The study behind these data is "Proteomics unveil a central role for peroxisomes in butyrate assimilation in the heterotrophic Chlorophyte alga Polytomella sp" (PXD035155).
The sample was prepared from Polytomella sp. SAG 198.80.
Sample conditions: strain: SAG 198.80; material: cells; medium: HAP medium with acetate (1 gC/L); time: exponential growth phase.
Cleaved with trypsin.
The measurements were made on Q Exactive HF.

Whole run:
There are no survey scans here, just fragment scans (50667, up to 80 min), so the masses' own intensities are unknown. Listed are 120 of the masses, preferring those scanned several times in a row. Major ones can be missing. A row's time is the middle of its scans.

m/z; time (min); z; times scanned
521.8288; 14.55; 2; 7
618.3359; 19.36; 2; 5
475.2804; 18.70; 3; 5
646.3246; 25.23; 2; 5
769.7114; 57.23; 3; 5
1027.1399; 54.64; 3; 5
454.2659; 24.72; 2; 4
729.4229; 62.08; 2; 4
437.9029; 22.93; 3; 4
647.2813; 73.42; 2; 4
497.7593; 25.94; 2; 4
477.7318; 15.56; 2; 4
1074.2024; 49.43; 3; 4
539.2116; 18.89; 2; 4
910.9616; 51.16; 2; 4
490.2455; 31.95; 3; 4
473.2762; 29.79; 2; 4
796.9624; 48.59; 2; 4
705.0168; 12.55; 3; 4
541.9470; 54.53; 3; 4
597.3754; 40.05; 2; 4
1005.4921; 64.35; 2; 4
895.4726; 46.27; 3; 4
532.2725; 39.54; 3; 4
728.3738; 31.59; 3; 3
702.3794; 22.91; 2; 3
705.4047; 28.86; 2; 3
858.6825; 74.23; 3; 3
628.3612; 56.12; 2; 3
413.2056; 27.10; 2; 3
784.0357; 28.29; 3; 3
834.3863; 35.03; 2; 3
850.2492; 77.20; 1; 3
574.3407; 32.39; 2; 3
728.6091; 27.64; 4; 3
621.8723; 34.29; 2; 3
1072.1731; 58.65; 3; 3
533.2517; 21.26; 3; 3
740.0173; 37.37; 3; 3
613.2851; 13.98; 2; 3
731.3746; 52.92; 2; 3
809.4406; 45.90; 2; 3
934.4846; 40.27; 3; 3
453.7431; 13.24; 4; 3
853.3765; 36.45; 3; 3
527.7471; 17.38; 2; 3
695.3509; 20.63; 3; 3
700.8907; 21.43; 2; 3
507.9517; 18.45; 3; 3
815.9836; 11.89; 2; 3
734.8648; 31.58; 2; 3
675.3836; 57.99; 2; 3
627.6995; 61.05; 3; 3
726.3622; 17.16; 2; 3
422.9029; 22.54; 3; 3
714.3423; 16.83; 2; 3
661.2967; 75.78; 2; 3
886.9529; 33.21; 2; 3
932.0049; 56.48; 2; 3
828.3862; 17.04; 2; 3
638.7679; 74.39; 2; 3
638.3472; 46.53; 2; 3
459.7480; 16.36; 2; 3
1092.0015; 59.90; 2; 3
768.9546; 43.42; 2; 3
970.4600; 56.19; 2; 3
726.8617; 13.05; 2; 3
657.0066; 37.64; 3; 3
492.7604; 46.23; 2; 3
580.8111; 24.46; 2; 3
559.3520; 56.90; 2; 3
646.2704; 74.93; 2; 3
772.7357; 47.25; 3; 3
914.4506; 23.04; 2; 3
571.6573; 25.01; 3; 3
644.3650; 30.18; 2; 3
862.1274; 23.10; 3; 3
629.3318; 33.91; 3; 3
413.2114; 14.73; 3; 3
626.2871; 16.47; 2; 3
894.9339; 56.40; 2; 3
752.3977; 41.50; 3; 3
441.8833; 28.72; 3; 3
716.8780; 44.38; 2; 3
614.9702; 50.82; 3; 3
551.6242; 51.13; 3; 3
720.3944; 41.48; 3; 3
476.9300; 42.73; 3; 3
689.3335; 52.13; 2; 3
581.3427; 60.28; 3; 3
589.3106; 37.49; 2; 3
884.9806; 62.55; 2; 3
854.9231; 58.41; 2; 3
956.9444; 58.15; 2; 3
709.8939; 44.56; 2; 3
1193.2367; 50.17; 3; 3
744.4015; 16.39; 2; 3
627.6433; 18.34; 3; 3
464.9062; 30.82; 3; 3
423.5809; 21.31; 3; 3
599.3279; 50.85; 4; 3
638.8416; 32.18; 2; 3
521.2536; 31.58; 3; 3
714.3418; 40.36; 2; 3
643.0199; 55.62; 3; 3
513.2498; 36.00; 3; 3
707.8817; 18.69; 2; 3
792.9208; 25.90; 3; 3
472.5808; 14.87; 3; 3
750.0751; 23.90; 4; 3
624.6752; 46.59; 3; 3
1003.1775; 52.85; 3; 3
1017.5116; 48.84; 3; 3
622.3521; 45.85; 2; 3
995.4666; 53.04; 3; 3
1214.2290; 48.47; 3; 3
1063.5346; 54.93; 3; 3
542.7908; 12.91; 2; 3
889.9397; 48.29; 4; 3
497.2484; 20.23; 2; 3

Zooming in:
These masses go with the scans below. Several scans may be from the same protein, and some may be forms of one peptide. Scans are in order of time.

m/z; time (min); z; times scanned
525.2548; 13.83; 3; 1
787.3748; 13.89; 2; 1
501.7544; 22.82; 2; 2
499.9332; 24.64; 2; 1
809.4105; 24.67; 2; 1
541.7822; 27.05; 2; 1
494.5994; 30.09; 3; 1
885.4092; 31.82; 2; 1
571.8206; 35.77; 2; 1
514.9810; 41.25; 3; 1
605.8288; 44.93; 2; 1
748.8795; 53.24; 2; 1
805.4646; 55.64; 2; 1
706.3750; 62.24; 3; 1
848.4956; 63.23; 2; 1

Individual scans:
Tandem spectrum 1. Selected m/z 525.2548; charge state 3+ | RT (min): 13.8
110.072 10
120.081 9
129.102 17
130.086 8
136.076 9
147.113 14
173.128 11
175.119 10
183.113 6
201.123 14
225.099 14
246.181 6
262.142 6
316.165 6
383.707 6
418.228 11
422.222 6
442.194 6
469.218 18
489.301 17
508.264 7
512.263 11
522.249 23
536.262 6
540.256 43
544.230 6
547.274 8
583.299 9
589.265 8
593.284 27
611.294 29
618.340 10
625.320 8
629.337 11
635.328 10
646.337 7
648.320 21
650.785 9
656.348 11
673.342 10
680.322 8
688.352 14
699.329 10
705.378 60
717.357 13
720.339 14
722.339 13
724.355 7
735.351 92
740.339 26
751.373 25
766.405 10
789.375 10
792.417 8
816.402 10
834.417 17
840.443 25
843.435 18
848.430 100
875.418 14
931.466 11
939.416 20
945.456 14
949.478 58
Putative peptide: HSPFAAEESEGSVVK (99%)
From: Peptidase S26 domain-containing protein (PPAR00522_LOCUS9435, A0A7S0UZE0, Polytomella parva)
Fragment matches: 147.11 -> y1 +K; 246.18 -> y2 +V; 173.13 -> y3^2+ +V; 489.30 -> y5 +GS; 618.34 -> y6 +E; 705.38 -> y7 +S; 834.42 -> y8 +E; 225.10 -> b2 +HS; 469.22 -> b4 +PF; 540.26 -> b5 +A; 611.29 -> b6 +A; 740.34 -> b7 +E; 129.10 -> y1-H2O; 130.09 -> y1-NH3; 688.35 -> y7-NH3; 816.40 -> y8-H2O; 945.46 -> y9-H2O; 522.25 -> b5-H2O; 593.28 -> b6-H2O; 512.26 -> a5; 583.30 -> a6; 316.17 -> internal-PFA; 110.07 -> H immonium; 120.08 -> F immonium

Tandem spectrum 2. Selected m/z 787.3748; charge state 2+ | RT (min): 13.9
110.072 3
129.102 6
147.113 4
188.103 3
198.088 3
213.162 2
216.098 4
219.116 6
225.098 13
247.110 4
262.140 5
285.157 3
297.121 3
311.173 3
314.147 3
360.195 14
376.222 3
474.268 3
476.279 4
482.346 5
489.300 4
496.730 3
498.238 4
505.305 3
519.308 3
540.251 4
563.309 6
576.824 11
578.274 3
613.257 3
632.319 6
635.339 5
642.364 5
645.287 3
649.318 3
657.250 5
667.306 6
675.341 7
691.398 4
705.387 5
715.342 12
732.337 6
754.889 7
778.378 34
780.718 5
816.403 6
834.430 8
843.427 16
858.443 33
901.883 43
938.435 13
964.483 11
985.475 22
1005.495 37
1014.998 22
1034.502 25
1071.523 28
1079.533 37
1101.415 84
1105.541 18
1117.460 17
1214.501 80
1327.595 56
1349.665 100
The same neutral mass as scan 1, in a different charge state and at about the same time. Recurring here: that scan's b2, b5, y1, y5, y7 and y8.
Putative peptide: HSPFAAEESEGSVVK (99%)
From: Peptidase S26 domain-containing protein (PPAR00522_LOCUS9435, A0A7S0UZE0, Polytomella parva)
Fragment matches: 147.11 -> y1 +K; 489.30 -> y5; 705.39 -> y7 +SE; 834.43 -> y8 +E; 1034.50 -> y10 +AE; 1105.54 -> y11 +A; 1349.67 -> y13 +PF; 675.34 -> y13^2+; 225.10 -> b2 +HS; 540.25 -> b5 +PFA; 129.10 -> y1-H2O; 816.40 -> y8-H2O; 778.38 -> precursor-H2O^2+; 645.29 -> internal-PFAAEE; 110.07 -> H immonium

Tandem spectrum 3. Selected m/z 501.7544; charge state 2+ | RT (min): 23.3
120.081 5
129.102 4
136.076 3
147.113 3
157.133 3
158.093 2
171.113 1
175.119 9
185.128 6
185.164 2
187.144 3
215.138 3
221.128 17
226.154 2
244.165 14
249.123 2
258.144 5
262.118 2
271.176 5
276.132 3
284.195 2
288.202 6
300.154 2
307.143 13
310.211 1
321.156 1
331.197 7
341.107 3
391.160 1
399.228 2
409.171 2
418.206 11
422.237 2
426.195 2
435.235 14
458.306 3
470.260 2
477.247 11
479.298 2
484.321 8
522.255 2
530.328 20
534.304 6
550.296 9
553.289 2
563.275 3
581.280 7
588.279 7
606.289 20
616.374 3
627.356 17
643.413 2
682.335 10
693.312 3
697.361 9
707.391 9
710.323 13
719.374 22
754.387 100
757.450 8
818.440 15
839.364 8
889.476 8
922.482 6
Putative peptide: TFGYVPYR (90%)
From: Peptidase S26 domain-containing protein (PPAR00522_LOCUS9435, A0A7S0UZE0, Polytomella parva)
Fragment matches: 175.12 -> y1 +R; 435.24 -> y3 +PY; 534.30 -> y4 +V; 697.36 -> y5 +Y; 754.39 -> y6 +G; 249.12 -> b2 +TF; 158.09 -> y1-NH3; 321.16 -> y2-NH3; 418.21 -> y3-NH3; 221.13 -> a2; 120.08 -> F immonium; 136.08 -> Y immonium

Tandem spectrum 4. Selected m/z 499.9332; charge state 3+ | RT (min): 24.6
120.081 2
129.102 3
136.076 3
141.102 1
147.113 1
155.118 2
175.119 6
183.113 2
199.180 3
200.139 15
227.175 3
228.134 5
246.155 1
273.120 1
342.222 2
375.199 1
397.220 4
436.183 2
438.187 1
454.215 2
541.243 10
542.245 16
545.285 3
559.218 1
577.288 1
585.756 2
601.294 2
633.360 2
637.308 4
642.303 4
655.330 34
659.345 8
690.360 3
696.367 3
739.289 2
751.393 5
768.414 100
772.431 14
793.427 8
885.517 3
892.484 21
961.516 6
Putative peptide: IM[Oxidation]YLPAPGDHVLR (90%)
From: BCS1 N-terminal domain-containing protein (PPAR00522_LOCUS8688, A0A7S0YIH0, Polytomella parva)
Fragment matches: 175.12 -> y1 +R; 696.37 -> y6; 793.43 -> y7 +P; 397.22 -> y7^2+; 961.52 -> y9 +PA; 136.08 -> Y immonium

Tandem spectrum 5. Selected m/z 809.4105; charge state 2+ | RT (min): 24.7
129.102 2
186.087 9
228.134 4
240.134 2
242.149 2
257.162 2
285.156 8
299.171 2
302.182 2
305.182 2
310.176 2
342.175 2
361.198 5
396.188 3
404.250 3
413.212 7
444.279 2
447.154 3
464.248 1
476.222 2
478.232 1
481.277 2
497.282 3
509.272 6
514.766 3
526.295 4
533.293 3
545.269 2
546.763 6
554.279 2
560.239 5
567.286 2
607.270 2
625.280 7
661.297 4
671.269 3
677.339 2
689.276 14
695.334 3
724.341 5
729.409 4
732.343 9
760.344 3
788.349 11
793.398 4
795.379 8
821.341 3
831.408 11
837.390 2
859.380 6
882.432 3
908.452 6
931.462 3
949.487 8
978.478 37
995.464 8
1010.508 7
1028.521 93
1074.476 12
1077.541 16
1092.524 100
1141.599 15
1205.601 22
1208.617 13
Putative peptide: ANVQLPSDM[Oxidation]LEVASK (99%)
From: Uncharacterized protein (PPAR00522_LOCUS12754, A0A6U0W3C2, Polytomella parva)
Fragment matches: 305.18 -> y3 +ASK; 404.25 -> y4 +V; 533.29 -> y5 +E; 793.40 -> y7 +M[Oxidation]L; 908.45 -> y8 +D; 995.46 -> y9 +S; 1092.52 -> y10 +P; 546.76 -> y10^2+; 1205.60 -> y11 +L; 186.09 -> b2 +AN; 285.16 -> b3 +V; 413.21 -> b4 +Q; 526.30 -> b5 +L; 129.10 -> y1-H2O; 729.41 -> y7-CH4SO; 1028.52 -> y10-CH4SO; 514.77 -> y10-CH4SO^2+; 396.19 -> b4-NH3; 509.27 -> b5-NH3; 257.16 -> a3; 342.18 -> internal-NVQ; 447.15 -> internal-PSDM[Oxidation]; 560.24 -> internal-PSDM[Oxidation]L; 689.28 -> internal-PSDM[Oxidation]LE

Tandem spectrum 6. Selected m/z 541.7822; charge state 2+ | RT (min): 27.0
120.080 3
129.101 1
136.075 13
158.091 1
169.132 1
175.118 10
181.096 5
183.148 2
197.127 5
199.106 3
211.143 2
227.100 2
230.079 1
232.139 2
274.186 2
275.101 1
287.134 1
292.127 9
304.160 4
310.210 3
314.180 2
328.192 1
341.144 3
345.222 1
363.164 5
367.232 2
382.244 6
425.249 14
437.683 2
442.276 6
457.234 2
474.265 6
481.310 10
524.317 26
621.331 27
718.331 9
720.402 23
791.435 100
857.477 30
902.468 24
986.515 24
Putative peptide: YQAVFGLER (99%)
From: Uncharacterized protein (PPAR00522_LOCUS12754, A0A6U0W3C2, Polytomella parva)
Fragment matches: 175.12 -> y1 +R; 304.16 -> y2 +E; 474.27 -> y4 +GL; 621.33 -> y5 +F; 720.40 -> y6 +V; 791.44 -> y7 +A; 292.13 -> b2 +YQ; 363.16 -> b3 +A; 158.09 -> y1-NH3; 287.13 -> y2-NH3; 457.23 -> y4-NH3; 902.47 -> y8-NH3; 275.10 -> b2-NH3; 120.08 -> F immonium; 136.08 -> Y immonium

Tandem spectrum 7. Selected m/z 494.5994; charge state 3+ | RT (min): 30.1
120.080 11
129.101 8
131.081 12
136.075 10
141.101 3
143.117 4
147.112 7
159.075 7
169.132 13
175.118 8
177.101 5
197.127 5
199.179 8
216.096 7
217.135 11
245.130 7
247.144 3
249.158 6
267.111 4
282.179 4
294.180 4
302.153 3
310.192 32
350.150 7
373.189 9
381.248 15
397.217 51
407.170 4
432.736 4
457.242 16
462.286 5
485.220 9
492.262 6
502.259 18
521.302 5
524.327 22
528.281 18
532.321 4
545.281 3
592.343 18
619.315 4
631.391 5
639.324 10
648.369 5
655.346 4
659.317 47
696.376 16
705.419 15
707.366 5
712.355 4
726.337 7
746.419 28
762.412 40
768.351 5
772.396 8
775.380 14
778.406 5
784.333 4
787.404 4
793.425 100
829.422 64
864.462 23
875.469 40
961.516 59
Relative to scan 4, this peptide measures about 16.00 Da lighter. Shared peaks include that scan's y1, y6, y7, y7^2+ and y9.
Putative peptide: IMYLPAPGDHVLR (99%)
From: BCS1 N-terminal domain-containing protein (PPAR00522_LOCUS8688, A0A7S0YIH0, Polytomella parva)
Fragment matches: 175.12 -> y1 +R; 524.33 -> y4 +HVL; 696.38 -> y6 +GD; 793.43 -> y7 +P; 397.22 -> y7^2+; 864.46 -> y8 +A; 432.74 -> y8^2+; 961.52 -> y9 +P; 245.13 -> b2 +IM; 217.14 -> a2; 282.18 -> internal-LPA; 619.32 -> internal-PGDHVL; 136.08 -> Y immonium

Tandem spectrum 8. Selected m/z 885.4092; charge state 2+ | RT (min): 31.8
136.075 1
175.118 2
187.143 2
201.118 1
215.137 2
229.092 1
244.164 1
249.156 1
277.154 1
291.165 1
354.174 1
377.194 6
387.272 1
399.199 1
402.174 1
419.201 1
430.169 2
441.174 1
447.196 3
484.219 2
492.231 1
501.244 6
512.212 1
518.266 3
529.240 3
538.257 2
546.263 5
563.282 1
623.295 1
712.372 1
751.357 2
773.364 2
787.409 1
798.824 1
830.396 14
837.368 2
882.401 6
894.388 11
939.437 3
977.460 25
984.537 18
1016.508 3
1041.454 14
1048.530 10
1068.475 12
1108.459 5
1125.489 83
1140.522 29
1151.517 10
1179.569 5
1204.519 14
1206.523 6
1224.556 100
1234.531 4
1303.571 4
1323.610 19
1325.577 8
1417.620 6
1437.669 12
Putative peptide: FANNVVGGENYIDMAR (99%)
From: Uncharacterized protein (PPAR00522_LOCUS12754, A0A6U0W3C2, Polytomella parva)
Fragment matches: 175.12 -> y1 +R; 377.19 -> y3 +MA; 882.40 -> y7; 1068.48 -> y9 +GE; 1125.49 -> y10 +G; 1224.56 -> y11 +V; 1323.61 -> y12 +V; 1437.67 -> y13 +N; 447.20 -> b4; 546.26 -> b5 +V; 1108.46 -> y10-NH3; 430.17 -> b4-NH3; 529.24 -> b5-NH3; 419.20 -> a4; 518.27 -> a5; 229.09 -> internal-NN; 249.16 -> internal-YI-CO; 277.15 -> internal-YI; 399.20 -> internal-ANNV; 136.08 -> Y immonium

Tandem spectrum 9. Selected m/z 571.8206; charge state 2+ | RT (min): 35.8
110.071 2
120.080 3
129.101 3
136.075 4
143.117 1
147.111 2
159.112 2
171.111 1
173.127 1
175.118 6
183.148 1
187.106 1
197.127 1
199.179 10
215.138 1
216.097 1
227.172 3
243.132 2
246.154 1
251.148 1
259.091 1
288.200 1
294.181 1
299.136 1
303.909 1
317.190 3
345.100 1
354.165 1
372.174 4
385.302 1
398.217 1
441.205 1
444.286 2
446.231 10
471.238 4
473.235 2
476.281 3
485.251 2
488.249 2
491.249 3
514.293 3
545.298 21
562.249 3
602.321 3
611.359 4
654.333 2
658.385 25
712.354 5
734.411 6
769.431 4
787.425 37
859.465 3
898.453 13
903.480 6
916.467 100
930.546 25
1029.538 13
Putative peptide: LLEELVEAAR (99%)
From: BCS1 N-terminal domain-containing protein (PPAR00522_LOCUS8688, A0A7S0YIH0, Polytomella parva)
Fragment matches: 175.12 -> y1 +R; 246.15 -> y2 +A; 317.19 -> y3 +A; 446.23 -> y4 +E; 545.30 -> y5 +V; 658.39 -> y6 +L; 787.43 -> y7 +E; 916.47 -> y8 +E; 1029.54 -> y9 +L; 227.17 -> b2 +LL; 485.25 -> b4 +EE; 898.45 -> y8-H2O; 199.18 -> a2; 215.14 -> internal-LE-CO; 243.13 -> internal-LE; 259.09 -> internal-EE; 354.17 -> internal-LEE-H2O; 372.17 -> internal-LEE; 471.24 -> internal-EELV

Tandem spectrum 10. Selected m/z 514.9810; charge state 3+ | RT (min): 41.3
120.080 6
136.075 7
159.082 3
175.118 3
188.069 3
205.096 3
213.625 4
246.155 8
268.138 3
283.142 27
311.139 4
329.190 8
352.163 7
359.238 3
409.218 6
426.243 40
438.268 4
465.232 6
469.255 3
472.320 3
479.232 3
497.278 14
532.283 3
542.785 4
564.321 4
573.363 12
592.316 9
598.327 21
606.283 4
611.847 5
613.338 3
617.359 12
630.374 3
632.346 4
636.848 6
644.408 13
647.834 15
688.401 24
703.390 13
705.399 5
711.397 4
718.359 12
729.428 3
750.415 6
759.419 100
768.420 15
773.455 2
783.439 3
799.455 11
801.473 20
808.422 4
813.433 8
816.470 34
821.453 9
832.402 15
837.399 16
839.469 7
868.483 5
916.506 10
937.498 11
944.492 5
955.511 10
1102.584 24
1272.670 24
Putative peptide: KVPQLAYVATIALR (60%) / something else (40%)
From: Uncharacterized protein (PPAR00522_LOCUS12754, A0A6U0W3C2, Polytomella parva), if the peptide is right
Fragment matches: 175.12 -> y1 +R; 359.24 -> y3 +AL; 472.32 -> y4 +I; 573.36 -> y5 +T; 644.41 -> y6 +A; 783.44 -> b7-NH3; 136.08 -> Y immonium

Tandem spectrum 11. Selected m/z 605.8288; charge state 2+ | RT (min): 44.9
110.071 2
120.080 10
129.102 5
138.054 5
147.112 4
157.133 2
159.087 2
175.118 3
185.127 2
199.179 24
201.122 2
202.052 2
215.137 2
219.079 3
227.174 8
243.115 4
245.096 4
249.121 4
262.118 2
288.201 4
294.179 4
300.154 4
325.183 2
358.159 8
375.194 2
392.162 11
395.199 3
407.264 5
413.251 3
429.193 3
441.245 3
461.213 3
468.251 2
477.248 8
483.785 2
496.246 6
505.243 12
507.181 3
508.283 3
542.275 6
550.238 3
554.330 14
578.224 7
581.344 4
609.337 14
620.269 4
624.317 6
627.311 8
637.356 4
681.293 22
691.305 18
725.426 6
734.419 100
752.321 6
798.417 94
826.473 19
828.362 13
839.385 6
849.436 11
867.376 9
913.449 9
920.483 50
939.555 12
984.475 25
Putative peptide: ILADPM[Oxidation]FLFK (99%)
From: Uncharacterized protein (PPAR00522_LOCUS12754, A0A6U0W3C2, Polytomella parva)
Fragment matches: 147.11 -> y1 +K; 294.18 -> y2 +F; 407.26 -> y3 +L; 554.33 -> y4 +F; 798.42 -> y6 +PM[Oxidation]; 913.45 -> y7 +D; 984.48 -> y8 +A; 227.17 -> b2 +IL; 129.10 -> y1-H2O; 734.42 -> y6-CH4SO; 920.48 -> y8-CH4SO; 199.18 -> a2; 300.15 -> internal-LAD; 392.16 -> internal-PM[Oxidation]F; 505.24 -> internal-PM[Oxidation]FL; 120.08 -> F immonium

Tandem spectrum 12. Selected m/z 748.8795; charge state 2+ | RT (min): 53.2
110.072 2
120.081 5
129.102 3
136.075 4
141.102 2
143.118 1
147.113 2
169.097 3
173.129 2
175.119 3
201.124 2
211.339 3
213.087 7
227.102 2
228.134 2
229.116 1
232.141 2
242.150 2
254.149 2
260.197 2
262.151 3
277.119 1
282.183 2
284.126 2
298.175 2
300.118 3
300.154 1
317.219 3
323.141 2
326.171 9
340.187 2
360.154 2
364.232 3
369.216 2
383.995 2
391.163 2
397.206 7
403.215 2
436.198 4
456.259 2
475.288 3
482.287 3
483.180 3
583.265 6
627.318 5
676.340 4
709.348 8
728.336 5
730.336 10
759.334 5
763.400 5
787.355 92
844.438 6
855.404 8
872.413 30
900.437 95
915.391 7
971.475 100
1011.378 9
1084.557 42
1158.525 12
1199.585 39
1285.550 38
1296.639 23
Putative peptide: ISPDLALGFFTC[Carbamidomethyl]R (99%)
From: RNA helicase (PPAR00522_LOCUS460, A0A7S0Y9D1, Polytomella parva)
Fragment matches: 175.12 -> y1 +R; 436.20 -> y3 +TC[Carbamidomethyl]; 583.27 -> y4 +F; 730.34 -> y5 +F; 787.36 -> y6 +G; 900.44 -> y7 +L; 971.48 -> y8 +A; 1084.56 -> y9 +L; 1199.59 -> y10 +D; 1296.64 -> y11 +P; 201.12 -> b2 +IS; 298.18 -> b3 +P; 173.13 -> a2; 213.09 -> internal-PD; 229.12 -> internal-DL; 242.15 -> internal-ALG; 300.12 -> internal-SPD; 300.15 -> internal-DLA; 326.17 -> internal-PDL; 397.21 -> internal-PDLA; 120.08 -> F immonium

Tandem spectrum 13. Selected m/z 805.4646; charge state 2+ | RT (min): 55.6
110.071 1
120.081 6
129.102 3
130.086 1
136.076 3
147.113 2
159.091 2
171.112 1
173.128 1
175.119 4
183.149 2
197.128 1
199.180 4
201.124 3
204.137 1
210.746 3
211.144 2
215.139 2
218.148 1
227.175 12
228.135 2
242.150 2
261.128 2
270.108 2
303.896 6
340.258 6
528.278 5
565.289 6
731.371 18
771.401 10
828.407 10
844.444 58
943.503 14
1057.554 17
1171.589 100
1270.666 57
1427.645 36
Putative peptide: ILLVNNVLEEIQGR (99%)
From: Pumilio domain-containing protein NOP9 (PPAR00522_LOCUS7727, A0A7S0UYJ8, Polytomella parva)
Fragment matches: 175.12 -> y1 +R; 731.37 -> y6; 844.44 -> y7 +L; 943.50 -> y8 +V; 1057.55 -> y9 +N; 1171.59 -> y10 +N; 1270.67 -> y11 +V; 227.18 -> b2 +IL; 340.26 -> b3 +L; 199.18 -> a2; 242.15 -> internal-IQ

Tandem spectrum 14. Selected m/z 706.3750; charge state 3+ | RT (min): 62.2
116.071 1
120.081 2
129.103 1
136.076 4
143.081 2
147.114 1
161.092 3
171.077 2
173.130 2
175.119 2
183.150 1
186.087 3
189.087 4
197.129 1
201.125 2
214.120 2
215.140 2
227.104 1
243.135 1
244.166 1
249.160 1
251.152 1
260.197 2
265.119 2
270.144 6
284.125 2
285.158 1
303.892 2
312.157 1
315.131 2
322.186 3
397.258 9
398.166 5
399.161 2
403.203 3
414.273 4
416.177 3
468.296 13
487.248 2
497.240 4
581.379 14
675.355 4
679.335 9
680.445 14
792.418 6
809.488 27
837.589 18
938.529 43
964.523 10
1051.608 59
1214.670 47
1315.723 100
Putative peptide: STVNAETVTYLEEVIAHLK (99%)
From: Pumilio domain-containing protein NOP9 (PPAR00522_LOCUS7727, A0A7S0UYJ8, Polytomella parva)
Fragment matches: 147.11 -> y1 +K; 260.20 -> y2 +L; 397.26 -> y3 +H; 468.30 -> y4 +A; 581.38 -> y5 +I; 680.45 -> y6 +V; 809.49 -> y7 +E; 938.53 -> y8 +E; 1051.61 -> y9 +L; 1214.67 -> y10 +Y; 1315.72 -> y11 +T; 189.09 -> b2 +ST; 129.10 -> y1-H2O; 171.08 -> b2-H2O; 270.14 -> b3-H2O; 161.09 -> a2; 173.13 -> internal-TV-CO; 186.09 -> internal-NA; 201.13 -> internal-TV; 214.12 -> internal-VN; 215.14 -> internal-LE-CO; 243.14 -> internal-LE; 251.15 -> internal-HL; 265.12 -> internal-TY; 285.16 -> internal-VNA; 315.13 -> internal-NAE; 322.19 -> internal-IAH; 416.18 -> internal-NAET; 136.08 -> Y immonium

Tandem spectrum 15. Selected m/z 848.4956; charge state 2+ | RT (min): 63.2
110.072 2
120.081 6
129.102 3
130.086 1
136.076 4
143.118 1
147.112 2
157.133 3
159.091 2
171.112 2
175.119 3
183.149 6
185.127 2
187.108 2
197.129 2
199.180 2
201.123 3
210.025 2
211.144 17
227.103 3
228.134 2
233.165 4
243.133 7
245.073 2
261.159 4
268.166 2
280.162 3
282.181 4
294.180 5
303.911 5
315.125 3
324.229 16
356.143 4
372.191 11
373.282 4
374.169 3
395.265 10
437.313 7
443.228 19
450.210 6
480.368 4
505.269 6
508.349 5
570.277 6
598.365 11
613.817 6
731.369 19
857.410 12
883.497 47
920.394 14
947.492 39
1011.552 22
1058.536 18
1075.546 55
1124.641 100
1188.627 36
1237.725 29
Putative peptide: AIPLILQGLDLVGM[Oxidation]AR (99%)
From: RNA helicase (PPAR00522_LOCUS460, A0A7S0Y9D1, Polytomella parva)
Fragment matches: 175.12 -> y1 +R; 450.21 -> y4 +GM[Oxidation]A; 947.49 -> y9; 1075.55 -> y10 +Q; 1188.63 -> y11 +L; 185.13 -> b2 +AI; 282.18 -> b3 +P; 395.27 -> b4 +L; 508.35 -> b5 +I; 598.37 -> y6-CH4SO; 883.50 -> y9-CH4SO; 1011.55 -> y10-CH4SO; 1058.54 -> y10-NH3; 1124.64 -> y11-CH4SO; 1237.73 -> y12-CH4SO; 157.13 -> a2; 324.23 -> internal-IPL

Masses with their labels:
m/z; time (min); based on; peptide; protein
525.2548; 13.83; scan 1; HSPFAAEESEGSVVK; Peptidase S26 domain-containing protein (A0A7S0UZE0)
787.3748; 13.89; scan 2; HSPFAAEESEGSVVK; Peptidase S26 domain-containing protein (A0A7S0UZE0)
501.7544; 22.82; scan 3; TFGYVPYR; Peptidase S26 domain-containing protein (A0A7S0UZE0)
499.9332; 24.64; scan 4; IM[Oxidation]YLPAPGDHVLR; BCS1 N-terminal domain-containing protein (A0A7S0YIH0)
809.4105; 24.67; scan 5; ANVQLPSDM[Oxidation]LEVASK; Uncharacterized protein (A0A6U0W3C2)
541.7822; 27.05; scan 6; YQAVFGLER; Uncharacterized protein (A0A6U0W3C2)
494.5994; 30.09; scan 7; IMYLPAPGDHVLR; BCS1 N-terminal domain-containing protein (A0A7S0YIH0)
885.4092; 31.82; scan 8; FANNVVGGENYIDMAR; Uncharacterized protein (A0A6U0W3C2)
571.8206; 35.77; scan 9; LLEELVEAAR; BCS1 N-terminal domain-containing protein (A0A7S0YIH0)
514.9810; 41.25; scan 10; KVPQLAYVATIALR (uncertain); Uncharacterized protein (A0A6U0W3C2), if the peptide is right
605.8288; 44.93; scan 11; ILADPM[Oxidation]FLFK; Uncharacterized protein (A0A6U0W3C2)
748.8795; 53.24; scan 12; ISPDLALGFFTC[Carbamidomethyl]R; RNA helicase (A0A7S0Y9D1)
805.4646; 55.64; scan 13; ILLVNNVLEEIQGR; Pumilio domain-containing protein NOP9 (A0A7S0UYJ8)
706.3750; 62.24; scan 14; STVNAETVTYLEEVIAHLK; Pumilio domain-containing protein NOP9 (A0A7S0UYJ8)
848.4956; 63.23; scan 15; AIPLILQGLDLVGM[Oxidation]AR; RNA helicase (A0A7S0Y9D1)

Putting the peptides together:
- Scans 1, 2 and 3: 2 peptides of Peptidase S26 domain-containing protein (PPAR00522_LOCUS9435, A0A7S0UZE0, Polytomella parva). These scans cover residues 205-219 and 244-251 of its 308 residues.
- Scans 4, 7 and 9: 2 peptides of BCS1 N-terminal domain-containing protein (PPAR00522_LOCUS8688, A0A7S0YIH0, Polytomella parva). These scans cover residues 132-144 and 184-193 of its 344 residues.
- Scans 5, 6, 8 and 11: 4 peptides of Uncharacterized protein (PPAR00522_LOCUS12754, A0A6U0W3C2, Polytomella parva). These scans cover residues 126-140, 174-183, 346-354 and 377-392 of its 397 residues. Scan 10 may belong here too.
- Scans 12 and 15: 2 peptides of RNA helicase (PPAR00522_LOCUS460, A0A7S0Y9D1, Polytomella parva). These scans cover residues 77-92 and 260-272 of its 919 residues.
- Scans 13 and 14: 2 peptides of Pumilio domain-containing protein NOP9 (PPAR00522_LOCUS7727, A0A7S0UYJ8, Polytomella parva). These scans cover residues 26-44 and 53-66 of its 605 residues.